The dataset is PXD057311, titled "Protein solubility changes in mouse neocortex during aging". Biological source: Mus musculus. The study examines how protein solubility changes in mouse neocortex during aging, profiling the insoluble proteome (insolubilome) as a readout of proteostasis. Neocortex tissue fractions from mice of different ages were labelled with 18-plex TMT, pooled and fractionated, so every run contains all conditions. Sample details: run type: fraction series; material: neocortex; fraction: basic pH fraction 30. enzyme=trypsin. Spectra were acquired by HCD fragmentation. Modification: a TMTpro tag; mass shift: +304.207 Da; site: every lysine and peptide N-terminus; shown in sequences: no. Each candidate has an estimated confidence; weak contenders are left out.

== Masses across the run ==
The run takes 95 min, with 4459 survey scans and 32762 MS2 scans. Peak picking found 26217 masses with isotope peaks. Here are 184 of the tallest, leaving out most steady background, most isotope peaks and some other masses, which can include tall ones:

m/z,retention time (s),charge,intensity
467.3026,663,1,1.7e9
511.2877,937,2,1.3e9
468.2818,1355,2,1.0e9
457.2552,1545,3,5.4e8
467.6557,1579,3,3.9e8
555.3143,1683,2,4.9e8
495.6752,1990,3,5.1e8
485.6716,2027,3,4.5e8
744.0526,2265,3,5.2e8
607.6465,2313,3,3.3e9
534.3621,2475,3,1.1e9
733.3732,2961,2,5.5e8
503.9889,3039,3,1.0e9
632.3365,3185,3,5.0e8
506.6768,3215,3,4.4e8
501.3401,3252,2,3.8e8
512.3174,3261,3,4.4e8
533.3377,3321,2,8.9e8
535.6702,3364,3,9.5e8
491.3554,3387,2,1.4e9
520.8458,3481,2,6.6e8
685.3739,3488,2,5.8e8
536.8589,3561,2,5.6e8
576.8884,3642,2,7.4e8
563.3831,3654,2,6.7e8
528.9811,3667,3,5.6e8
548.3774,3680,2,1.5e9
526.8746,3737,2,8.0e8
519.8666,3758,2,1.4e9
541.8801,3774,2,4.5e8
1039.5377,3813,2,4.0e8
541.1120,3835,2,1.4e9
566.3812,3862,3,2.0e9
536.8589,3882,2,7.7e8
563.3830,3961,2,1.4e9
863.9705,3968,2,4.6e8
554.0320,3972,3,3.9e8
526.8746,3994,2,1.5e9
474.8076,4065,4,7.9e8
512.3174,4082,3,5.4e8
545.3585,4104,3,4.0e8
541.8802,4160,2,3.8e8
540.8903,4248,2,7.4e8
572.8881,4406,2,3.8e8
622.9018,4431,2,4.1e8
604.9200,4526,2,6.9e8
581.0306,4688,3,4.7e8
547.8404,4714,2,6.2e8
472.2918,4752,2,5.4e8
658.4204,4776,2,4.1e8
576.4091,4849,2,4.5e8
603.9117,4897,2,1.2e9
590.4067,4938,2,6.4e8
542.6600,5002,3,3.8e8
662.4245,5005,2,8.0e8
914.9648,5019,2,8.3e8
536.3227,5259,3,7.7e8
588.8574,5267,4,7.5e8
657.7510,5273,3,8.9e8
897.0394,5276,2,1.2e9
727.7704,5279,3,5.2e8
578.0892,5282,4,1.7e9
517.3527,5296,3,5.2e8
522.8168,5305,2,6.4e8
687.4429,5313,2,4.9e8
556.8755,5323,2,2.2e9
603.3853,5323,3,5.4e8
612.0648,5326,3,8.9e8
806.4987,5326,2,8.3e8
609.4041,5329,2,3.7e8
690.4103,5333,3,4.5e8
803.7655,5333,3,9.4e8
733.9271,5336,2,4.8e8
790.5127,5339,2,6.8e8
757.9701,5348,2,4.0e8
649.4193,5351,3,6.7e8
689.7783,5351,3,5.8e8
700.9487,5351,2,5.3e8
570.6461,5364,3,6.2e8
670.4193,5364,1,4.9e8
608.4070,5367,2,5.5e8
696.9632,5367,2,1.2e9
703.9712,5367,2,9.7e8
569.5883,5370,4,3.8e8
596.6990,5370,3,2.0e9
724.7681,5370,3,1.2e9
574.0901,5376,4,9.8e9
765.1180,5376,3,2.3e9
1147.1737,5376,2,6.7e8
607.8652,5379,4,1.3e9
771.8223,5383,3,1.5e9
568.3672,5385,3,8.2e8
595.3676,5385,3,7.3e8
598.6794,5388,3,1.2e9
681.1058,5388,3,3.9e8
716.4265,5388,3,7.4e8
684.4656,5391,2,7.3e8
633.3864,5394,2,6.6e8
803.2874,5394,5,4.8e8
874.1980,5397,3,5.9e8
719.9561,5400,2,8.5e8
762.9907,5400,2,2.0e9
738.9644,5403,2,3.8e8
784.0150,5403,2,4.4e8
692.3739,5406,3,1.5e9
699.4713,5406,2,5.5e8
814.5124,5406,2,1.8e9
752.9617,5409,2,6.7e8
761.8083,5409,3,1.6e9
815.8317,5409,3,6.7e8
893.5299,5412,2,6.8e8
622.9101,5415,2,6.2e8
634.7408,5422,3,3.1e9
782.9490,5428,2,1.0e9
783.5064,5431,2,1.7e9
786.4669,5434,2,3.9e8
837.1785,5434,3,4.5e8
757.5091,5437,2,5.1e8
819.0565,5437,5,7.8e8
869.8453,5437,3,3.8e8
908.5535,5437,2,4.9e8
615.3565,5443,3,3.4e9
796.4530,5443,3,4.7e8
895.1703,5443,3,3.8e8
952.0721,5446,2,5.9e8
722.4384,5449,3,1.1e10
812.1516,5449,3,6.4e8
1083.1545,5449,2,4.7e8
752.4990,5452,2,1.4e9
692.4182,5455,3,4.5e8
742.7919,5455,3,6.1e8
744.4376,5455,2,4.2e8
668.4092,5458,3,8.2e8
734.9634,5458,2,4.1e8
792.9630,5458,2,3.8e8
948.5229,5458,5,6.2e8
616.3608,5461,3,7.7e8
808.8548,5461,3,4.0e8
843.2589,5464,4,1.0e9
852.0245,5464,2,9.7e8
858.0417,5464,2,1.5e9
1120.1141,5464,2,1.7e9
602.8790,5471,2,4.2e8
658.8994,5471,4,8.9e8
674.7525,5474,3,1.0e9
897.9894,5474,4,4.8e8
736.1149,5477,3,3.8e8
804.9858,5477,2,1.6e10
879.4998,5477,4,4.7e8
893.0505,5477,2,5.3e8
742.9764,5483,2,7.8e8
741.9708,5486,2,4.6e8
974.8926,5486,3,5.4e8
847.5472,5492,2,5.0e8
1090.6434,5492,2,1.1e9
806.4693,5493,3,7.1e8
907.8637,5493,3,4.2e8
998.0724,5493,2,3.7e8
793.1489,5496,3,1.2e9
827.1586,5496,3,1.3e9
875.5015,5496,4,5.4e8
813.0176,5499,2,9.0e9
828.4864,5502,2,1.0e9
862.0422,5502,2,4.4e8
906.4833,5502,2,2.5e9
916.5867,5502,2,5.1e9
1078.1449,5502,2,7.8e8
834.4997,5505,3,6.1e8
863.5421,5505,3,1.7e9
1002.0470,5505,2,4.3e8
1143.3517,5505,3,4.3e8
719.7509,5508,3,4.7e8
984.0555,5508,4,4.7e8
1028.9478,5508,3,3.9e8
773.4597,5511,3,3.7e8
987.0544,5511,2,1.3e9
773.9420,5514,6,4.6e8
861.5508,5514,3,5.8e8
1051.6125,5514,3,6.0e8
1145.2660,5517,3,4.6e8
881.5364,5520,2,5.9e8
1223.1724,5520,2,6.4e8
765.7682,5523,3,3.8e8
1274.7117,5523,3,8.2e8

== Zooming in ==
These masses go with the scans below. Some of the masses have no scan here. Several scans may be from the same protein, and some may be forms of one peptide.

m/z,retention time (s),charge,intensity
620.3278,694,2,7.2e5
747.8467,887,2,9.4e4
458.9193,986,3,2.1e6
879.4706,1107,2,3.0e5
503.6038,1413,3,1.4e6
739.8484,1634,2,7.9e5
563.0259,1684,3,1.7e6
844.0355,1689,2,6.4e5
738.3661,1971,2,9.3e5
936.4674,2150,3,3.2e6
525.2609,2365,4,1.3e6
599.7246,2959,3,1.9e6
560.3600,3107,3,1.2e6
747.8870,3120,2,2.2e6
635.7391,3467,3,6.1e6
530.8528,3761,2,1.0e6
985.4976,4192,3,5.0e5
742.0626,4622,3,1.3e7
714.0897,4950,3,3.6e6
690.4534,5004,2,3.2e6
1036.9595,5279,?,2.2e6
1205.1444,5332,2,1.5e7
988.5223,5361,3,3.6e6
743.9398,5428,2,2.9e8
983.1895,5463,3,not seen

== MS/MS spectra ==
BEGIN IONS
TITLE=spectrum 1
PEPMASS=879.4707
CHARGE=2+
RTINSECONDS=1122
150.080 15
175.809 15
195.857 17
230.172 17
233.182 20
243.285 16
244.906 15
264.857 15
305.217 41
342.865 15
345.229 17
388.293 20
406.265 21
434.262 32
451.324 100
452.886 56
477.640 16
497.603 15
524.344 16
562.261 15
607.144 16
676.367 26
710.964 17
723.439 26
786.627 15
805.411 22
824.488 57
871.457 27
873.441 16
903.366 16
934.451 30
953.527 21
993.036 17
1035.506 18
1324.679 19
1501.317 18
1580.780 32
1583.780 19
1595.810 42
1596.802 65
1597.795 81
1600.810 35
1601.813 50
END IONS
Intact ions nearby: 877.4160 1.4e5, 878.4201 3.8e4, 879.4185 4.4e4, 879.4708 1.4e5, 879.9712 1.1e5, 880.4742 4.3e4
Sequence: ENQEETGNTK
Conf.: firm, 99%
Protein: Ermin (Ermn, Q5EBJ4)
Marked peaks: y1 (451.32) | y5 (824.49) | intact tag (305.22) | b1 (434.26) | b5 (934.45) | b3 (676.37) | y4 (723.44) | b4 (805.41) | y6 (953.53) | a1 (406.27) | y9 (1324.68) | b6 (1035.51)

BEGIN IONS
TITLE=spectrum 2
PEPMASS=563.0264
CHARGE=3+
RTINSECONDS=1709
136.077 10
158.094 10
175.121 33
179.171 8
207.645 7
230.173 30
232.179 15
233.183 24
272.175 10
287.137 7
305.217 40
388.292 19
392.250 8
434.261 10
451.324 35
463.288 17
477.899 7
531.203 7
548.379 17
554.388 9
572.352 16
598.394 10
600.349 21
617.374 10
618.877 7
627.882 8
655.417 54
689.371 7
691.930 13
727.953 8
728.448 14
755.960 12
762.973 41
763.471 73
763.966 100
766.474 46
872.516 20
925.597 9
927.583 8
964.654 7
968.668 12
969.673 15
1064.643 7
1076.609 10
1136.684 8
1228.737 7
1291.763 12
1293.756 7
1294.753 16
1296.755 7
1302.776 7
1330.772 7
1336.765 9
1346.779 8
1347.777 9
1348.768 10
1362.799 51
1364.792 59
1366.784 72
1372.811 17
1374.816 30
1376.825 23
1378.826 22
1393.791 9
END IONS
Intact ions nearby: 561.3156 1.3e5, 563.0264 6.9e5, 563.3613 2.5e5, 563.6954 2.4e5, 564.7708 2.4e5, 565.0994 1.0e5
Sequence: SAHKGFK
Conf.: good, 90%
Protein: Isoform 4 of Myelin basic protein (Mbp, P04370-4) (or a close relative)
Marked peaks: y3 (655.42) | intact tag (305.22) | y1 (451.32) | b3 (600.35) | b2 (463.29) | a3 (572.35) | y2 (598.39) | b1 (392.25) | b6(2+) (618.88)

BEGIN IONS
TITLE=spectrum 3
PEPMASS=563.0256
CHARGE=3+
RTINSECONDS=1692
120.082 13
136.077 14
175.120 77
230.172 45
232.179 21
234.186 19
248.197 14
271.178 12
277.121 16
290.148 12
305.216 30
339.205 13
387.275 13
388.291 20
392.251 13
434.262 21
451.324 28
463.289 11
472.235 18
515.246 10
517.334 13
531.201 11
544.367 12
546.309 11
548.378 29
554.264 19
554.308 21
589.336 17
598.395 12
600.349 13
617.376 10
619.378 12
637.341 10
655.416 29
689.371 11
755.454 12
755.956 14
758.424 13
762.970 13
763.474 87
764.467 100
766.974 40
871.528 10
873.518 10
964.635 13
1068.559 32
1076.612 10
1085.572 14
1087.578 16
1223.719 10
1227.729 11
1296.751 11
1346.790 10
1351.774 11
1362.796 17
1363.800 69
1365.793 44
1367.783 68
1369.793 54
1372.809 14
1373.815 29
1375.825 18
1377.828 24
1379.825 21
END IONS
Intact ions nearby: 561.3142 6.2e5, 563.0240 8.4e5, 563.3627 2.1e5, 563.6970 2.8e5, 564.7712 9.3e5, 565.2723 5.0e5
The same precursor as scan 2 and at about the same time. The peaks in common include that scan's b1, b2, b3, y1, y2 and y3.
Sequence: SAHKGFK
Conf.: good, 90%
Protein: Isoform 4 of Myelin basic protein (Mbp, P04370-4) (or a close relative)
Marked peaks: intact tag (305.22) | y3 (655.42) | y1 (451.32) | b3 (600.35) | imm F (120.08) | b1 (392.25) | y2 (598.40) | y4(2+) (544.37) | b2 (463.29)

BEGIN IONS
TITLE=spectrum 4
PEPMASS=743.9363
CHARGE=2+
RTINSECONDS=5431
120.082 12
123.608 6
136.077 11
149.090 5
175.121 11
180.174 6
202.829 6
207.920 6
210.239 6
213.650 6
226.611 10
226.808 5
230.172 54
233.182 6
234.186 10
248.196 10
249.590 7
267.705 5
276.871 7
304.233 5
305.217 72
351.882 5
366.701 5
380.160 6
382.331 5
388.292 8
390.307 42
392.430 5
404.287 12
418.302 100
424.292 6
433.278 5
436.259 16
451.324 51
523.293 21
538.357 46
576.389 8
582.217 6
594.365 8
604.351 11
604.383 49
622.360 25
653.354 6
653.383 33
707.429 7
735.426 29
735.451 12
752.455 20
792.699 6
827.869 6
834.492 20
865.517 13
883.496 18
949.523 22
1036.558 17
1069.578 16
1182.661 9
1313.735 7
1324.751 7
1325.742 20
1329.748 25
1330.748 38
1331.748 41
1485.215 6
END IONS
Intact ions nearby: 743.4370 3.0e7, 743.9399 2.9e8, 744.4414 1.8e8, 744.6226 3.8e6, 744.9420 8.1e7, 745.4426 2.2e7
Sequence: IWMVDSK
Conf.: firm, 99%
Protein: NADP-dependent malic enzyme, mitochondrial (Me3, Q8BMF3)
Marked peaks: b1 (418.30) | intact tag (305.22) | y1 (451.32) | b2 (604.38) | y2 (538.36) | a1 (390.31) | y3 (653.38) | b3 (735.43) | b5 (949.52) | b4 (834.49) | y4 (752.46) | y5 (883.50) | b6 (1036.56) | y6 (1069.58) | a2 (576.39) | a3 (707.43)

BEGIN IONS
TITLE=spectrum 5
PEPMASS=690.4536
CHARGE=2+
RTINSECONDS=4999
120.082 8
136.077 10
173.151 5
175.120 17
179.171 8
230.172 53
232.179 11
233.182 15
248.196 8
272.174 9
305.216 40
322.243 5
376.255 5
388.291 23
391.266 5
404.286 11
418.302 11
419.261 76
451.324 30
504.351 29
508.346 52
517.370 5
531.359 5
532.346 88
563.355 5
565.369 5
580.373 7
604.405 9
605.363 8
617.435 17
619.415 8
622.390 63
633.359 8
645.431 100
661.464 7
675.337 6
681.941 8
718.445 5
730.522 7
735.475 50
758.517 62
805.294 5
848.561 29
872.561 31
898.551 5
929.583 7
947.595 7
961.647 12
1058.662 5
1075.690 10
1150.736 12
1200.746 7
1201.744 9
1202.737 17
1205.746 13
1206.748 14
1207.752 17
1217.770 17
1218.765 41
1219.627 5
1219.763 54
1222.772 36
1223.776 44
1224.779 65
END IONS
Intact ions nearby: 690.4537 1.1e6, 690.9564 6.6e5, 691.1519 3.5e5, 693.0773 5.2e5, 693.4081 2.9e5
Sequence: NLLLNGK
Conf.: firm, 99%
Protein: Metastasis-associated protein MTA1 (Mta1, Q8K4B0)
Marked peaks: b3 (645.43) | b2 (532.35) | b1 (419.26) | y3 (622.39) | b4 (758.52) | y2 (508.35) | y4 (735.48) | intact tag (305.22) | b5 (872.56) | y1 (451.32) | a2 (504.35) | y5 (848.56) | a3 (617.44) | y6 (961.65) | precursor-NH3(2+) (681.94) | y3-NH3 (605.36) | b6 (929.58) | a4 (730.52) | y4-NH3 (718.45) | a1 (391.27)

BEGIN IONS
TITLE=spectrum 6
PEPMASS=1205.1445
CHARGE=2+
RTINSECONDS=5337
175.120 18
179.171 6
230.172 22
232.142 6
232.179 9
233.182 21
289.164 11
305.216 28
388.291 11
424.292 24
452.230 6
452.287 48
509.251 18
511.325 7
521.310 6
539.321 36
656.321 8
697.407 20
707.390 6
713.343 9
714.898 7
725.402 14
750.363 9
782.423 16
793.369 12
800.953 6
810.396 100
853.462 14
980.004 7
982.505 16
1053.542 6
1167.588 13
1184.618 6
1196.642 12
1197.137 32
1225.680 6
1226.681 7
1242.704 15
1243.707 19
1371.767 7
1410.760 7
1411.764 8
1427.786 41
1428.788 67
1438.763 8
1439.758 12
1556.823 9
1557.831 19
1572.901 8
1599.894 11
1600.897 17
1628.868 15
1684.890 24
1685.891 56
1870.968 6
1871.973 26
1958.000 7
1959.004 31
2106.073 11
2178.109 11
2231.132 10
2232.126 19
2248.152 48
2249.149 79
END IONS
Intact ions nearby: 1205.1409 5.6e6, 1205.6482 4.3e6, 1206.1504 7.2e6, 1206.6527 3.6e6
Sequence: FSWGAEGQKPGFGYGGR
Conf.: firm, 99%
Protein: Isoform 4 of Myelin basic protein (Mbp, P04370-4) (or a close relative)
Marked peaks: y8 (810.40) | y11 isotope (1428.79) | b1 (452.29) | y11 (1427.79) | b2 (539.32) | precursor-NH3(2+) isotope (1197.14) | intact tag (305.22) | a1 (424.29) | y14 (1684.89) | a3 (697.41) | y9 isotope (1243.71) | y5 (509.25) | y1 (175.12) | b9 isotope (1600.90) | b6 (982.51) | b4 (782.42) | y9 (1242.70) | b3 (725.40) | b5 (853.46) | b8 (1167.59) | y8-NH3 (793.37) | precursor-NH3(2+) (1196.64) | y3 (289.16) | b9 (1599.89) | y12 (1556.82) | y7 (713.34) | y6 (656.32) | y11-NH3 isotope (1411.76) | a2 (511.33) | y11-NH3 (1410.76) | y16 (1958.00) | y9-NH3 isotope (1226.68) | y9-NH3 (1225.68) | y15 (1870.97) | y4 (452.23) | b3-H2O (707.39) | y2 (232.14) | b2-H2O (521.31)

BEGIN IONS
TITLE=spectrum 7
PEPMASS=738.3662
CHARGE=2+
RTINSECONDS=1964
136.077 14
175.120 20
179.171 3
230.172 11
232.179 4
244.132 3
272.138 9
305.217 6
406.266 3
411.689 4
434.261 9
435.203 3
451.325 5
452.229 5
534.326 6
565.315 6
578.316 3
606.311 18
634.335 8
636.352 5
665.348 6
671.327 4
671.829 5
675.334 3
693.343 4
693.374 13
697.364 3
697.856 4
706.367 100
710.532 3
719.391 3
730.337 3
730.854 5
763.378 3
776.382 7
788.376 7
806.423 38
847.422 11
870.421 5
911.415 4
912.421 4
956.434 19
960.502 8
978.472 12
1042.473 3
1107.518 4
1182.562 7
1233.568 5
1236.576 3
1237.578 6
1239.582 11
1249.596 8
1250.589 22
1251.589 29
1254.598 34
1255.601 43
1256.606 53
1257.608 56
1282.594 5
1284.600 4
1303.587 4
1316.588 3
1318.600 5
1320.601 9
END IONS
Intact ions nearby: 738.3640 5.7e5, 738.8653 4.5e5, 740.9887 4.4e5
Sequence: EGDSM[Oxidation]ALYNR
Conf.: firm, 99%
Protein: Ryanodine receptor 2 (Ryr2, E9Q401)
Marked peaks: precursor-CH4SO(2+) (706.37) | y7-CH4SO (806.42) | y1 (175.12) | b3 (606.31) | imm Y (136.08) | y9-CH4SO (978.47) | b6-CH4SO (847.42) | y2-NH3 (272.14) | b1 (434.26) | b7-CH4SO (960.50) | b5-CH4SO (776.38) | y4 (565.32) | intact tag (305.22) | a4 (665.35) | y3 (452.23) | y5 (636.35) | y7 (870.42) | b4 (693.34) | b6 isotope (912.42) | b6 (911.42) | y3-NH3 (435.20) | b4-H2O (675.33) | y9 (1042.47) | y6-CH4SO (719.39) | a3 (578.32) | a1 (406.27)

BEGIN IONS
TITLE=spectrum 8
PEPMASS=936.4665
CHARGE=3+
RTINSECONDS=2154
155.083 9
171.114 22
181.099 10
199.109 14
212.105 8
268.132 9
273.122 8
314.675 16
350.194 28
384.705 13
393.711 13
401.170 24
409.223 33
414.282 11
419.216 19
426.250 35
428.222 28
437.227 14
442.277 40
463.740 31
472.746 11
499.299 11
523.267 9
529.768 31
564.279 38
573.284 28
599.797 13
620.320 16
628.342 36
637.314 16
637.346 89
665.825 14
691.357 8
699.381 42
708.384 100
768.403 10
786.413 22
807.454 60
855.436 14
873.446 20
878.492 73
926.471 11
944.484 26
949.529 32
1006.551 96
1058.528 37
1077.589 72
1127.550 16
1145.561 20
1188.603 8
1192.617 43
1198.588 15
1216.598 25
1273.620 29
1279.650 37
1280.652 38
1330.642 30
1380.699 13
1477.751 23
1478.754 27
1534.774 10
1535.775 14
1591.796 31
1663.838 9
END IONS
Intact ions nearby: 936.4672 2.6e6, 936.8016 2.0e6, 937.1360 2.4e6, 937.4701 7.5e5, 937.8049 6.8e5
Sequence: HGEASSANSAGGPTSDAGAAVAPNPGPR
Conf.: firm, 99%
Protein: Transmembrane and coiled-coil domains protein 2 (Tmcc2, Q80W04)
Marked peaks: y7 (708.38) | y11 (1006.55) | y6 (637.35) | y9 (878.49) | y12 (1077.59) | y8 (807.45) | y13 (1192.62) | b4 (699.38) | b1 (442.28) | y14 isotope (1280.65) | b9-H2O(2+) (564.28) | b8 (1058.53) | y14 (1279.65) | b3 (628.34) | y4 (426.25) | y4-NH3 (409.22) | y10 (949.53) | b7-H2O(2+) (463.74) | y18 (1591.80) | b8(2+) (529.77) | b12 (1330.64) | b11 (1273.62) | b6-H2O(2+) (428.22) | b9(2+) (573.28) | b4(2+) (350.19) | y16 isotope (1478.75) | b7 (944.48) | b10 (1216.60) | int. PTSD (401.17) | y16 (1477.75) | int. AV (171.11) | b5 (786.41) | b6 (873.45) | b9 (1145.56) | b3(2+) (314.68) | b11(2+) (637.31) | y6-NH3 (620.32) | b9-H2O (1127.55) | b10-H2O (1198.59) | b6-H2O (855.44) | b12(2+) (665.83) | b6(2+) (437.23) | y17 isotope (1535.78) | int. PT (199.11) | b10-H2O(2+) (599.80) | b5(2+) (393.71) | y15 (1380.70) | b5-H2O(2+) (384.71) | b7(2+) (472.75) | b2 (499.30) | b7-H2O (926.47) | a1 (414.28) | b5-H2O (768.40) | int. PT-H2O (181.10) | y17 (1534.77) | y5-NH3 (523.27) | int. GP (155.08) | int. SAN (273.12) | a10 (1188.60) | int. PN (212.11) | y7-NH3 (691.36)

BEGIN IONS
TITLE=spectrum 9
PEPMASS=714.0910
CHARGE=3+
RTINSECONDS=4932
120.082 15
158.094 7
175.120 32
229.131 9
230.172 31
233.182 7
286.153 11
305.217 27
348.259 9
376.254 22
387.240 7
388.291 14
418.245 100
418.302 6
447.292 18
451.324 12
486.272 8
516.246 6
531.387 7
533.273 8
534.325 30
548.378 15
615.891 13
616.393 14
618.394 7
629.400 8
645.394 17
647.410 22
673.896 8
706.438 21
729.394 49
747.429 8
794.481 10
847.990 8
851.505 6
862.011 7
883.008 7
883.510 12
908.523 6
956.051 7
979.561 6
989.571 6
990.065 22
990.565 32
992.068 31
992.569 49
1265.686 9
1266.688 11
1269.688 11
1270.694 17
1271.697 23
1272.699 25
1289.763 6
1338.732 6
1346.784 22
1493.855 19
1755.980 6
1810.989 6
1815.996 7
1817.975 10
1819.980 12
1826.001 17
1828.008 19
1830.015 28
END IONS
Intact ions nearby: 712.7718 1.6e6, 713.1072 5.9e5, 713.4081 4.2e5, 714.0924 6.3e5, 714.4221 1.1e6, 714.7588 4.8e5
Sequence: AASIFGGAKPVDTAAR
Conf.: firm, 99%
Protein: Eukaryotic translation initiation factor 4B (Eif4b, Q8BGD9)
Marked peaks: y4 (418.25) | y7 (729.39) | y1 (175.12) | b3 (534.33) | intact tag (305.22) | b1 (376.25) | b4 (647.41) | y11 (1346.78) | b9(2+) (706.44) | y12 (1493.86) | b2 (447.29) | imm F (120.08) | y15(2+) isotope (883.51) | b5 (794.48) | a1 (348.26) | y2-NH3 (229.13) | y12(2+) (747.43) | b4-H2O (629.40) | y11(2+) (673.90) | y5 (533.27) | b12(2+) (862.01) | y15(2+) (883.01) | int. GGAK (618.39) | y1-NH3 (158.09) | b8 (979.56) | b7 (908.52) | y10 (1289.76) | y5-NH3 (516.25) | b6 (851.51)

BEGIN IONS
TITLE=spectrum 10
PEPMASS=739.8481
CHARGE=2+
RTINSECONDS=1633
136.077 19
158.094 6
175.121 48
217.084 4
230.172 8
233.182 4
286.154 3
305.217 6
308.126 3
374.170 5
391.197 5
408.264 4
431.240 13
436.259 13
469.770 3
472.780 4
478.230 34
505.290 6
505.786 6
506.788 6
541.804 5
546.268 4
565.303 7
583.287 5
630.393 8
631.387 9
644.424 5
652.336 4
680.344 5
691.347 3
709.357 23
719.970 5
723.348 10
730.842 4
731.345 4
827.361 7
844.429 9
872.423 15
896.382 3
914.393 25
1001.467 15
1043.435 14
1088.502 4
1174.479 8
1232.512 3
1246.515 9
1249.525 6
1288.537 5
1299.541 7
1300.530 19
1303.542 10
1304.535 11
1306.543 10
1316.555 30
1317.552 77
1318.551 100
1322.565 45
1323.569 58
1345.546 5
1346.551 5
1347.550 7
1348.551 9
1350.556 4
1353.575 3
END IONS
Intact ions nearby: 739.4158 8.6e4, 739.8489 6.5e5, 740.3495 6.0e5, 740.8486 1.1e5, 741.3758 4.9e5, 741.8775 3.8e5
Sequence: MESGYESSER
Conf.: firm, 99%
Protein: Ubiquitin carboxyl-terminal hydrolase 54 (Usp54, Q8BL06)
Marked peaks: y1 (175.12) | y4 (478.23) | y8 (914.39) | b4 (709.36) | imm Y (136.08) | b6 (1001.47) | b5 (872.42) | y9 (1043.44) | b1 (436.26) | a5 (844.43) | b2 (565.30) | y7 (827.36) | intact tag (305.22) | y1-NH3 (158.09) | y3 (391.20) | y3-NH3 (374.17) | b3 (652.34) | b7 (1088.50) | precursor-H2O(2+) isotope (731.35) | precursor-H2O(2+) (730.84) | a1 (408.26) | b4-H2O (691.35) | y2-H2O (286.15) | y8-H2O (896.38) | int. SGY (308.13)

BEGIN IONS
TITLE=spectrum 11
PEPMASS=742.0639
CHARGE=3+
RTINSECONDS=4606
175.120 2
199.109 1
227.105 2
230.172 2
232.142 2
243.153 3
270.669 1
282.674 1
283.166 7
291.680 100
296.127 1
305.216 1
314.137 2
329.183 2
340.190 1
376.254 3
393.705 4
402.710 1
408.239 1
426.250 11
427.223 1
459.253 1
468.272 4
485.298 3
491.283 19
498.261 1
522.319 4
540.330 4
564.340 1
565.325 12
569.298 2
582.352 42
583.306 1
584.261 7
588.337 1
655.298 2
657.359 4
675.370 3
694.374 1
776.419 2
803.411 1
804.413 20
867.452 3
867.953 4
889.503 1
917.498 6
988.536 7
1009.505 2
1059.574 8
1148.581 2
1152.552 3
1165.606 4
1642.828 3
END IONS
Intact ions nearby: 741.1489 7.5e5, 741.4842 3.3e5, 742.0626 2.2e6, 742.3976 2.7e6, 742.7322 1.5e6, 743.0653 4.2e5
Sequence: ADPSELAAPELEDPPRGR
Conf.: firm, 99%
Protein: Calcium uptake protein 3, mitochondrial (Micu3, Q9CTY5)
Marked peaks: y5(2+) (291.68) | y5 (582.35) | b5 (804.41) | b2 (491.28) | y5-NH3 (565.33) | b8 (1059.57) | b7 (988.54) | int. PELED (584.26) | y5-NH3(2+) (283.17) | b6 (917.50) | y16(2+) isotope (867.95) | y10 (1165.61) | b4-H2O (657.36) | y4-NH3 (468.27) | y4(2+) (243.15) | b13 (1642.83) | y16(2+) (867.45) | y4 (485.30) | b1 (376.25) | b4 (675.37) | int. PE (227.11) | y2 (232.14) | int. PSELAA (569.30) | y1 (175.12) | y10-NH3 (1148.58) | int. PSE (314.14) | a5 (776.42) | int. PSELA (498.26) | int. PSEL (427.22) | b3 (588.34) | y10(2+) (583.31) | y6-H2O(2+) (340.19) | intact tag (305.22) | int. PE-CO (199.11) | a6 (889.50) | int. PSE-H2O (296.13) | int. PPRG (408.24)

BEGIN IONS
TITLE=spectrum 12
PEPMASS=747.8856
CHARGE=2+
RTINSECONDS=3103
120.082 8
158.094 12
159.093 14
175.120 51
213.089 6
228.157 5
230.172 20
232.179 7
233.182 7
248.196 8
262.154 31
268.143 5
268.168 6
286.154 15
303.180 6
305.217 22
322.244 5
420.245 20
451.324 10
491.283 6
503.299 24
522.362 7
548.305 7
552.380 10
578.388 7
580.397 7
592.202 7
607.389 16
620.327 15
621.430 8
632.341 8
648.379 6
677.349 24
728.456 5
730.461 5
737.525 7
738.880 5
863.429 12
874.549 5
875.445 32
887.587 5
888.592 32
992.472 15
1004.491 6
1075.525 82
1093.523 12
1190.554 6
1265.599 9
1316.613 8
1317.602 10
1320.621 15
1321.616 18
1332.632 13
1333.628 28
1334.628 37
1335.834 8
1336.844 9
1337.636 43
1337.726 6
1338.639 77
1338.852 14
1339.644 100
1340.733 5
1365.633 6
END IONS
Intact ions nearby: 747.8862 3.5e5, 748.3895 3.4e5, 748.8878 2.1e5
Sequence: DAEGWETVQR
Conf.: firm, 99%
Protein: S phase cyclin A-associated protein in the ER (Scaper, F8VQ70)
Marked peaks: y9 (1075.53) | y1 (175.12) | y7 (875.45) | b4 (677.35) | y4 (503.30) | intact tag (305.22) | b1 (420.25) | y2-NH3 (286.15) | b6 (992.47) | b3 (620.33) | imm W (159.09) | b5 (863.43) | b7 (1093.52) | y1-NH3 (158.09) | y5 (632.34) | y8 (1004.49) | y2 (303.18) | b2 (491.28) | precursor-H2O(2+) (738.88)

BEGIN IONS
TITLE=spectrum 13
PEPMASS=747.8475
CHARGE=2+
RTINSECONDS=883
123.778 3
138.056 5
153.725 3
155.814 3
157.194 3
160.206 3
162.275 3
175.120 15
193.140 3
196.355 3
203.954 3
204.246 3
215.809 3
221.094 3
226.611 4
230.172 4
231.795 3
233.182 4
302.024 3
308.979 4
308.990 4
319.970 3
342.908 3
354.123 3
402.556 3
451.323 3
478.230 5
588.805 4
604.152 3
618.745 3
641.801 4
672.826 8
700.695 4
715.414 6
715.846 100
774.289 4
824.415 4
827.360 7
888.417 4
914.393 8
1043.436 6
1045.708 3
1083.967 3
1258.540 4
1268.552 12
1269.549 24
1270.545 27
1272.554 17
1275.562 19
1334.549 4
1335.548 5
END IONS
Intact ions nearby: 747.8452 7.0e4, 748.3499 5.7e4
Against scan 10, this peptide measures about 16.00 Da heavier. Recurring here: that scan's y1, y4, y7, y8 and y9. Moved by the same mass: that scan's b5 to 888.42.
Sequence: M[Oxidation]ESGYESSER
Conf.: good, 90%
Protein: Ubiquitin carboxyl-terminal hydrolase 54 (Usp54, Q8BL06)
Marked peaks: precursor-CH4SO(2+) (715.85) | y1 (175.12) | y8 (914.39) | y7 (827.36) | y9 (1043.44) | y4 (478.23) | b5 (888.42) | b5-CH4SO (824.42)

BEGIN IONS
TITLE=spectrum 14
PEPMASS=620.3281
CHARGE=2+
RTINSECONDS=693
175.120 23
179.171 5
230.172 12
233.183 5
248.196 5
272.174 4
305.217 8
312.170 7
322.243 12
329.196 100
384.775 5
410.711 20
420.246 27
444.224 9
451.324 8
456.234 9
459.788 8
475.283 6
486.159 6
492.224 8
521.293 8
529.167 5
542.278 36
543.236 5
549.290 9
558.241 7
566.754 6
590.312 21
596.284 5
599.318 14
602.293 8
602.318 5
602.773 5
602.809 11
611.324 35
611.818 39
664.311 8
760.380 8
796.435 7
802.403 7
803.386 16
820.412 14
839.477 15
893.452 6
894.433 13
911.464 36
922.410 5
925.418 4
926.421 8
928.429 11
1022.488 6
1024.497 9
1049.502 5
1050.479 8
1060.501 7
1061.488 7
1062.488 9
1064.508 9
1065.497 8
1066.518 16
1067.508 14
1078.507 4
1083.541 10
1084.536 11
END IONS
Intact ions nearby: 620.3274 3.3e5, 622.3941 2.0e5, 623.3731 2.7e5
Sequence: DGYRDGPR
Conf.: firm, 98%
Protein: Eukaryotic translation initiation factor 4B (Eif4b, Q8BGD9)
Marked peaks: y3 (329.20) | precursor-NH3(2+) (611.82) | b5 (911.46) | precursor-H2O(2+) (611.32) | b1 (420.25) | y1 (175.12) | y7(2+) (410.71) | y7-NH3 (803.39) | y7 (820.41) | b5-NH3 (894.43) | b5(2+) (456.23) | y4 (444.22) | int. GYRD (492.22) | intact tag (305.22) | y7-H2O (802.40) | y3-NH3 (312.17) | b4 (796.44) | b5-H2O (893.45) | y2 (272.17)

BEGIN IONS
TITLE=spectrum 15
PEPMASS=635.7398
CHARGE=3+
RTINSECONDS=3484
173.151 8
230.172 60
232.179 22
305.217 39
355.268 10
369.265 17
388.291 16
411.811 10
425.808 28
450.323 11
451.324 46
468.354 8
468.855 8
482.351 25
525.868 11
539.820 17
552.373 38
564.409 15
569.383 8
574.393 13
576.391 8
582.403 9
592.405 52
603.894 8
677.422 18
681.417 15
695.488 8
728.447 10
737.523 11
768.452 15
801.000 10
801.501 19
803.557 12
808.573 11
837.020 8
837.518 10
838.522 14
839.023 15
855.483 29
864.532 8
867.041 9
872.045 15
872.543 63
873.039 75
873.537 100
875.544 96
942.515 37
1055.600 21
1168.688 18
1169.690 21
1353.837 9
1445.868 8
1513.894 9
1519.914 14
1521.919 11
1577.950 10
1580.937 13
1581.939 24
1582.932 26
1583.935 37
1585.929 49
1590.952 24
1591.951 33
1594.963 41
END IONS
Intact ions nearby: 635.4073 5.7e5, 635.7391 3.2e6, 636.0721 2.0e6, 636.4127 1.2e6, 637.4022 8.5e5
Sequence: KLLSSSETK
Conf.: firm, 99%
Protein: Metastasis-associated protein MTA1 (Mta1, Q8K4B0)
Marked peaks: y1 (451.32) | intact tag (305.22) | y2 (552.37) | y6 (942.52) | y5 (855.48) | b2(2+) (425.81) | b3(2+) (482.35) | y7 (1055.60) | y8 isotope (1169.69) | b7(2+) (677.42) | y8 (1168.69) | b1(2+) (369.27) | y3 (681.42) | y4 (768.45) | b4(2+) (525.87) | b1 (737.52) | b7 (1353.84) | b6-H2O(2+) (603.89) | b5(2+) (569.38)

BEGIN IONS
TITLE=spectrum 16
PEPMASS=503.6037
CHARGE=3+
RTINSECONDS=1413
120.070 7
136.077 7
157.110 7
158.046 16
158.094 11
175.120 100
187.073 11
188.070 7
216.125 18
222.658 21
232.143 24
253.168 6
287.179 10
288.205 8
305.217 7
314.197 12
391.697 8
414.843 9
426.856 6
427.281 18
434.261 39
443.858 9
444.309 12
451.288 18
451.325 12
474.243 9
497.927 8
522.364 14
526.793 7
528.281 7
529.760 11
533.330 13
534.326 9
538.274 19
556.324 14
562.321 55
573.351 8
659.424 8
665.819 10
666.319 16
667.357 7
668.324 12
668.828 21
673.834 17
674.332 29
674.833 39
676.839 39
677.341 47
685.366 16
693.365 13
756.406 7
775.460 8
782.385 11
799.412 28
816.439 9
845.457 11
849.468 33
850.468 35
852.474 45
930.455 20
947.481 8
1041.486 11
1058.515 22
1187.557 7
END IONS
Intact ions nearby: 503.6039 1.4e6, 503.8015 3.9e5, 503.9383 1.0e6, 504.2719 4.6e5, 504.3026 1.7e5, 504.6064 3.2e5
Sequence: EQMNEELRR
Conf.: firm, 99%
Protein: Potassium voltage-gated channel subfamily B member 2 (Kcnb2, A6H8H5)
Marked peaks: y1 (175.12) | b2 (562.32) | b1 (434.26) | y6-NH3 (799.41) | y8-NH3 (1058.52) | y3(2+) (222.66) | y7-NH3 (930.46) | y8(2+) (538.27) | y3-NH3 (427.28) | y5-NH3 (685.37) | y4-NH3 (556.32) | b3 (693.37) | y2-NH3 (314.20) | y3 (444.31) | y1-NH3 (158.09) | y8-NH3(2+) (529.76) | y4(2+) (287.18) | y6 (816.44) | a2 (534.33) | y7(2+) (474.24) | precursor-NH3(3+) (497.93) | y7 (947.48) | y4 (573.35) | int. EELR (528.28) | intact tag (305.22) | y1-H2O (157.11)

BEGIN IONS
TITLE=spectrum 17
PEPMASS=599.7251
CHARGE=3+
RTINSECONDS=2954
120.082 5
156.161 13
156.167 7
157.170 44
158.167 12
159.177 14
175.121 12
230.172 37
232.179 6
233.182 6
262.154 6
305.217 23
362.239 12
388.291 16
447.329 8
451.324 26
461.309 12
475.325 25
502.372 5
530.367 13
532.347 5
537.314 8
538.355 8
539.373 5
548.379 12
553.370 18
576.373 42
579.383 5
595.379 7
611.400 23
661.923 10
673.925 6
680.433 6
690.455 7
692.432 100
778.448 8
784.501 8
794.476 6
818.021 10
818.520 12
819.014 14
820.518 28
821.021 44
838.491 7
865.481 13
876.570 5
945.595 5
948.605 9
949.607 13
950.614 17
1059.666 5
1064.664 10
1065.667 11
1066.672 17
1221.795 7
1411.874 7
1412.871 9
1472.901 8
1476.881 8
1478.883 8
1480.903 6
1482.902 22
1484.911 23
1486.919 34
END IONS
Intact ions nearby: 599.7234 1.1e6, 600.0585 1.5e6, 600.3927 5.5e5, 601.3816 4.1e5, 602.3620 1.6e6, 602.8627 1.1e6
Sequence: GLTPKPGSK
Conf.: firm, 99%
Protein: Regulating synaptic membrane exocytosis protein 3 (Rims3, Q80U57)
Marked peaks: y4 (692.43) | b3 (576.37) | y1 (451.32) | b2 (475.33) | intact tag (305.22) | y6(2+) (611.40) | b5(2+) (553.37) | b1 (362.24) | a3 (548.38) | y7(2+) (661.92) | y2 (538.36) | a2 (447.33) | y6 (1221.80) | y3 (595.38) | b8(2+) (673.93)

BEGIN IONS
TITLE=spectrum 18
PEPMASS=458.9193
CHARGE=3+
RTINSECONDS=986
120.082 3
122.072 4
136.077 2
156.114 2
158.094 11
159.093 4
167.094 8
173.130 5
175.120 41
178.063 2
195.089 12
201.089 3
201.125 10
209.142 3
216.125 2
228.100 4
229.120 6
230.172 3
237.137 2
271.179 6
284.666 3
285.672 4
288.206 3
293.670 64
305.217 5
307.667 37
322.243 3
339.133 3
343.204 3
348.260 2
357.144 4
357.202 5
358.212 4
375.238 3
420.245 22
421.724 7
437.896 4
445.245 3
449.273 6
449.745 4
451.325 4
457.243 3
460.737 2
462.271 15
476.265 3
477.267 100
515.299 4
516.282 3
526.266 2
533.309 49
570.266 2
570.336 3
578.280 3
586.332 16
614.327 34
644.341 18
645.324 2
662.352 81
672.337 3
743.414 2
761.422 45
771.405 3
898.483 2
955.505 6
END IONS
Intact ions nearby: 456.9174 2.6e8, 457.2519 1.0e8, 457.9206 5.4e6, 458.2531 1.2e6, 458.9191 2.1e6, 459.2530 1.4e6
Sequence: DGHVEASSLR
Conf.: firm, 99%
Protein: Serine-rich coiled-coil domain-containing protein 1 (Ccser1, Q8C0C4)
Marked peaks: b2 (477.27) | y6 (662.35) | y5 (533.31) | y7 (761.42) | y1 (175.12) | b3(2+) (307.67) | b3 (614.33) | b1 (420.25) | y6-H2O (644.34) | a3 (586.33) | y4 (462.27) | int. GH (195.09) | y1-NH3 (158.09) | int. SL (201.13) | int. GH-CO (167.09) | b5(2+) (421.72) | y2-NH3 (271.18) | a2 (449.27) | int. VE (229.12) | y9 (955.51) | b4(2+) (357.20) | int. SL-CO (173.13) | intact tag (305.22) | y3-NH3 (358.21) | y8(2+) (449.75) | y5-H2O (515.30) | y3 (375.24) | y5-NH3 (516.28) | y4-NH3 (445.25) | int. HV-CO (209.14) | b6(2+) (457.24) | y2 (288.21) | int. EA (201.09) | y8 (898.48) | int. HV (237.14) | y7-H2O (743.41) | y6-NH3 (645.32)

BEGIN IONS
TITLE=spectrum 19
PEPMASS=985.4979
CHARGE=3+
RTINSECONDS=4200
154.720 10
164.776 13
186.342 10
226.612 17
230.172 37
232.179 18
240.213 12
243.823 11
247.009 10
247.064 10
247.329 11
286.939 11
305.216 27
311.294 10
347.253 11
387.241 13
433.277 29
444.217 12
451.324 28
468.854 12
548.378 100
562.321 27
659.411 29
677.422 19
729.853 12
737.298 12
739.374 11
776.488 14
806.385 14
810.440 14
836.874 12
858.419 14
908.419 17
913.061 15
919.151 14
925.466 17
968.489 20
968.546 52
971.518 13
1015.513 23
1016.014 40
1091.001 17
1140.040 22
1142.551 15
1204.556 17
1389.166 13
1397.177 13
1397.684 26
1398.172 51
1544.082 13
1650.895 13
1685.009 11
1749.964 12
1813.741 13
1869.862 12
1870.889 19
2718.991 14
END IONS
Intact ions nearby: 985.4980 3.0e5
Sequence: QETFDSETQESRDSAYVEPK
Conf.: good, 90%
Protein: Voltage-dependent L-type calcium channel subunit beta-2 (Cacnb2, Q8CC27)
Marked peaks: y2 (548.38) | y15(2+) isotope (1016.01) | b1 (433.28) | y3-H2O (659.41) | y1 (451.32) | b2 (562.32) | intact tag (305.22) | y15(2+) (1015.51) | y3 (677.42) | b5 (925.47) | y4 (776.49) | b4 (810.44)

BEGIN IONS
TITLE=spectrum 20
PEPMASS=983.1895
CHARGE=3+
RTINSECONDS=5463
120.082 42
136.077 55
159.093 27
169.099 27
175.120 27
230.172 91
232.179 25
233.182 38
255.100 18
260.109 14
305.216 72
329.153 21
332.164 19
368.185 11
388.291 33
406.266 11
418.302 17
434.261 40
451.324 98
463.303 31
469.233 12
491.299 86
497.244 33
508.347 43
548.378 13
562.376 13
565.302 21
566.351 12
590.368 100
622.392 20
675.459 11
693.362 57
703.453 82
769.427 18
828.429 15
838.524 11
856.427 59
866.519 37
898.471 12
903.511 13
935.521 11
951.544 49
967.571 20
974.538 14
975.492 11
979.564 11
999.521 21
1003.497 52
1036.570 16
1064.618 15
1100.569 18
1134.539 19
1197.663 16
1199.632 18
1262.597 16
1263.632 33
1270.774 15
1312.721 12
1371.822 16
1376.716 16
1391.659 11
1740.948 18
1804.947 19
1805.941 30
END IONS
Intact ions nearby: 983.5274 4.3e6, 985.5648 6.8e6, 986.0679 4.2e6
Sequence: EMQYFMQQWTGTNKDK
Conf.: firm, 99%
Protein: Microtubule-associated protein 1B (Map1b, P14873)
Marked peaks: y1 (451.32) | intact tag (305.22) | b4 (856.43) | b3 (693.36) | imm Y (136.08) | b5 (1003.50) | imm F (120.08) | b1 (434.26) | imm W (159.09) | b2 (565.30) | b6 (1134.54) | b7 (1262.60) | y7 (1371.82) | y6 (1270.77) | a4 (828.43) | y2 (566.35) | a1 (406.27)

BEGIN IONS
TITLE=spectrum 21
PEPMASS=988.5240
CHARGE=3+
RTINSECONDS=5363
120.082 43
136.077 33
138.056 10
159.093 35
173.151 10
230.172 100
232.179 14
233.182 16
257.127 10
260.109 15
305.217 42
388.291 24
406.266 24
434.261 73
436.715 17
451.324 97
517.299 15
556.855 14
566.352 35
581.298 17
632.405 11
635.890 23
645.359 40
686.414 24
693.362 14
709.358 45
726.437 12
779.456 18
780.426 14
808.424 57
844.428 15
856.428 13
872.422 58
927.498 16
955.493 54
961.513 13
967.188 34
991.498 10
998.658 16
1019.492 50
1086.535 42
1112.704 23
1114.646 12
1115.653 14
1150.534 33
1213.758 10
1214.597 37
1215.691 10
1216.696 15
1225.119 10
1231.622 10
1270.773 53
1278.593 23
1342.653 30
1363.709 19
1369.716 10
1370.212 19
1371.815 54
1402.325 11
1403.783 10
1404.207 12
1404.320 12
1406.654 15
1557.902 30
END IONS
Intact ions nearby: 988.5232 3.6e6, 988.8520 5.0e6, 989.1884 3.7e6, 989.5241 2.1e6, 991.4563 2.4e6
Against scan 20, the neutral mass is about 16.00 Da heavier. The peaks in common include scan 20's b1, y1, y2, y6 and y7. Moved by the same mass: scan 20's b2 to 581.30, b3 to 709.36, b4 to 872.42, b5 to 1019.49, b6 to 1150.53.
Sequence: EM[Oxidation]QYFMQQWTGTNKDK
Conf.: firm, 99%
Protein: Microtubule-associated protein 1B (Map1b, P14873)
Marked peaks: y1 (451.32) | b1 (434.26) | b4 (872.42) | b4-CH4SO (808.42) | y7 (1371.82) | b5-CH4SO (955.49) | y6 (1270.77) | b5 (1019.49) | b3 (709.36) | imm F (120.08) | b6-CH4SO (1086.54) | intact tag (305.22) | b3-CH4SO (645.36) | b7-CH4SO (1214.60) | imm W (159.09) | y2 (566.35) | precursor-CH4SO(3+) (967.19) | imm Y (136.08) | b6 (1150.53) | y8 (1557.90) | b8-CH4SO (1342.65) | a1 (406.27) | y7(2+) (686.41) | b7 (1278.59) | y6(2+) (635.89) | y4 (1112.70) | y8(2+) (779.46) | b2 (581.30) | y3 (998.66) | int. MQ (260.11) | b8 (1406.65) | a4 (844.43) | b2-CH4SO (517.30) | y4(2+) (556.86) | y5 (1213.76) | int. QQ (257.13) | a5 (991.50)

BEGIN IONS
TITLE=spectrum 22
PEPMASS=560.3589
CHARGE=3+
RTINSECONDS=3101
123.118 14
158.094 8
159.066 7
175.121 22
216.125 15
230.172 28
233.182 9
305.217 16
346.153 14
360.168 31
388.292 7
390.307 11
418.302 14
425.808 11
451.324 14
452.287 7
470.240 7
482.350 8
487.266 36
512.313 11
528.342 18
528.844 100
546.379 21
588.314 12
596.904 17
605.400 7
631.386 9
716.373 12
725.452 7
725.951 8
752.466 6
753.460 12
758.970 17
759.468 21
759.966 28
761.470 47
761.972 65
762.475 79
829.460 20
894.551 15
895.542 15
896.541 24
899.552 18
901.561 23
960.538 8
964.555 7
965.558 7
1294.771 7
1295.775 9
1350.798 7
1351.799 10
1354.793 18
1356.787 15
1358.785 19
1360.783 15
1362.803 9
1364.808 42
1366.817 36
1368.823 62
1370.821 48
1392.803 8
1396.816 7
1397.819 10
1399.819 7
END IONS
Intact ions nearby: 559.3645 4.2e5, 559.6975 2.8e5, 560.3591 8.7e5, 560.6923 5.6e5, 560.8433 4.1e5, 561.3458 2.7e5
Sequence: IKLQTPASGR
Conf.: firm, 99%
Protein: Peroxiredoxin-like 2A (Prxl2a, Q9CYH2)
Marked peaks: y5 (487.27) | y1 (175.12) | b4(2+) (546.38) | y8 (829.46) | b5(2+) (596.90) | intact tag (305.22) | b1 (418.30) | y6 (588.31) | y7 (716.37) | b2(2+) (425.81) | a1 (390.31) | y9(2+) (631.39) | y1-NH3 (158.09) | b3(2+) (482.35) | y5-NH3 (470.24)

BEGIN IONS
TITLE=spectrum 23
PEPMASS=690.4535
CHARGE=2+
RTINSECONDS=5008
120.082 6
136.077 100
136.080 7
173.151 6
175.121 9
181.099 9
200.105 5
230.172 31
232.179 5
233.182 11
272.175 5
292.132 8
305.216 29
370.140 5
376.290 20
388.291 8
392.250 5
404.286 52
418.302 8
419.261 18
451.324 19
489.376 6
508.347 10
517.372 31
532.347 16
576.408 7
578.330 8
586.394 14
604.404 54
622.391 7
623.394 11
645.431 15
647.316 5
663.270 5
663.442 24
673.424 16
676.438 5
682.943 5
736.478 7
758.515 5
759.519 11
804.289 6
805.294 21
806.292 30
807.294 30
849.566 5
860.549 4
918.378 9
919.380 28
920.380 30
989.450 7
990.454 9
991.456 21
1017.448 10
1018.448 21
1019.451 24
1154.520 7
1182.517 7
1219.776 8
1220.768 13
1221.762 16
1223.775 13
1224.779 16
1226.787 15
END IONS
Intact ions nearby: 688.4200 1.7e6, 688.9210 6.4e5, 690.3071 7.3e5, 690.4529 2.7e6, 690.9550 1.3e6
The same precursor as scan 5 and at about the same time. Recurring here: scan 5's b1, b2, b3, b4, y1, y2 and y3.
Sequence: NLLLNGK
Conf.: good, 90%
Protein: Metastasis-associated protein MTA1 (Mta1, Q8K4B0)
Marked peaks: intact tag (305.22) | y1 (451.32) | b1 (419.26) | b2 (532.35) | b3 (645.43) | y2 (508.35) | y3 (622.39) | b4 (758.52)

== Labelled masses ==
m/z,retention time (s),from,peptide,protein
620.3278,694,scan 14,DGYRDGPR,Eif4b
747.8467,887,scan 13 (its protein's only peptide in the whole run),M[Oxidation]ESGYESSER,Usp54 (rests on one peptide)
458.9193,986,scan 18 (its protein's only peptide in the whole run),DGHVEASSLR,Ccser1 (rests on one peptide)
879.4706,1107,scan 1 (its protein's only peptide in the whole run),ENQEETGNTK,Ermn (rests on one peptide)
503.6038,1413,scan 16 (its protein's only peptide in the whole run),EQMNEELRR,Kcnb2 (rests on one peptide)
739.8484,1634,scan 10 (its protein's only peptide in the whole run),MESGYESSER,Usp54 (rests on one peptide)
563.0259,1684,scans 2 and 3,SAHKGFK,Mbp (or a close relative)
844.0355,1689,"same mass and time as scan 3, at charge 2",SAHKGFK,Mbp (or a close relative)
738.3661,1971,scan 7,EGDSM[Oxidation]ALYNR,Ryr2
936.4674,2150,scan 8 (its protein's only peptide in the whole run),HGEASSANSAGGPTSDAGAAVAPNPGPR,Tmcc2 (rests on one peptide)
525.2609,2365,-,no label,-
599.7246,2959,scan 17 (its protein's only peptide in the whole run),GLTPKPGSK,Rims3 (rests on one peptide)
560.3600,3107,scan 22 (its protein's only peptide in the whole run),IKLQTPASGR,Prxl2a (rests on one peptide)
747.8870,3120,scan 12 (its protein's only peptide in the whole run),DAEGWETVQR,Scaper (rests on one peptide)
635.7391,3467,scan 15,KLLSSSETK,Mta1
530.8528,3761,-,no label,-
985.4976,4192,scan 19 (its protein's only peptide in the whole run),QETFDSETQESRDSAYVEPK,Cacnb2 (rests on one peptide)
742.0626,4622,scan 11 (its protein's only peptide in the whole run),ADPSELAAPELEDPPRGR,Micu3 (rests on one peptide)
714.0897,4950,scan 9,AASIFGGAKPVDTAAR,Eif4b
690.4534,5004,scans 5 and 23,NLLLNGK,Mta1
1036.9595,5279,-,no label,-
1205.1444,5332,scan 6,FSWGAEGQKPGFGYGGR,Mbp (or a close relative)
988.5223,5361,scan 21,EM[Oxidation]QYFMQQWTGTNKDK,Map1b
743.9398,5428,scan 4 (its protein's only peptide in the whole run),IWMVDSK,Me3 (rests on one peptide)
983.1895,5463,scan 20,EMQYFMQQWTGTNKDK,Map1b

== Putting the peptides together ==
- Scans 2, 3 and 6: 2 peptides of Isoform 4 of Myelin basic protein (Mbp, P04370-4). These scans cover residues 138-154 and 160-166 of its 195 residues. Each could also come from a close relative.
- Scans 5, 15 and 23: 2 peptides of Metastasis-associated protein MTA1 (Mta1, Q8K4B0). These scans cover residues 620-626 and 670-678 of its 715 residues.
- Scans 9 and 14: 2 peptides of Eukaryotic translation initiation factor 4B (Eif4b, Q8BGD9). These scans cover residues 239-246 and 357-372 of its 611 residues.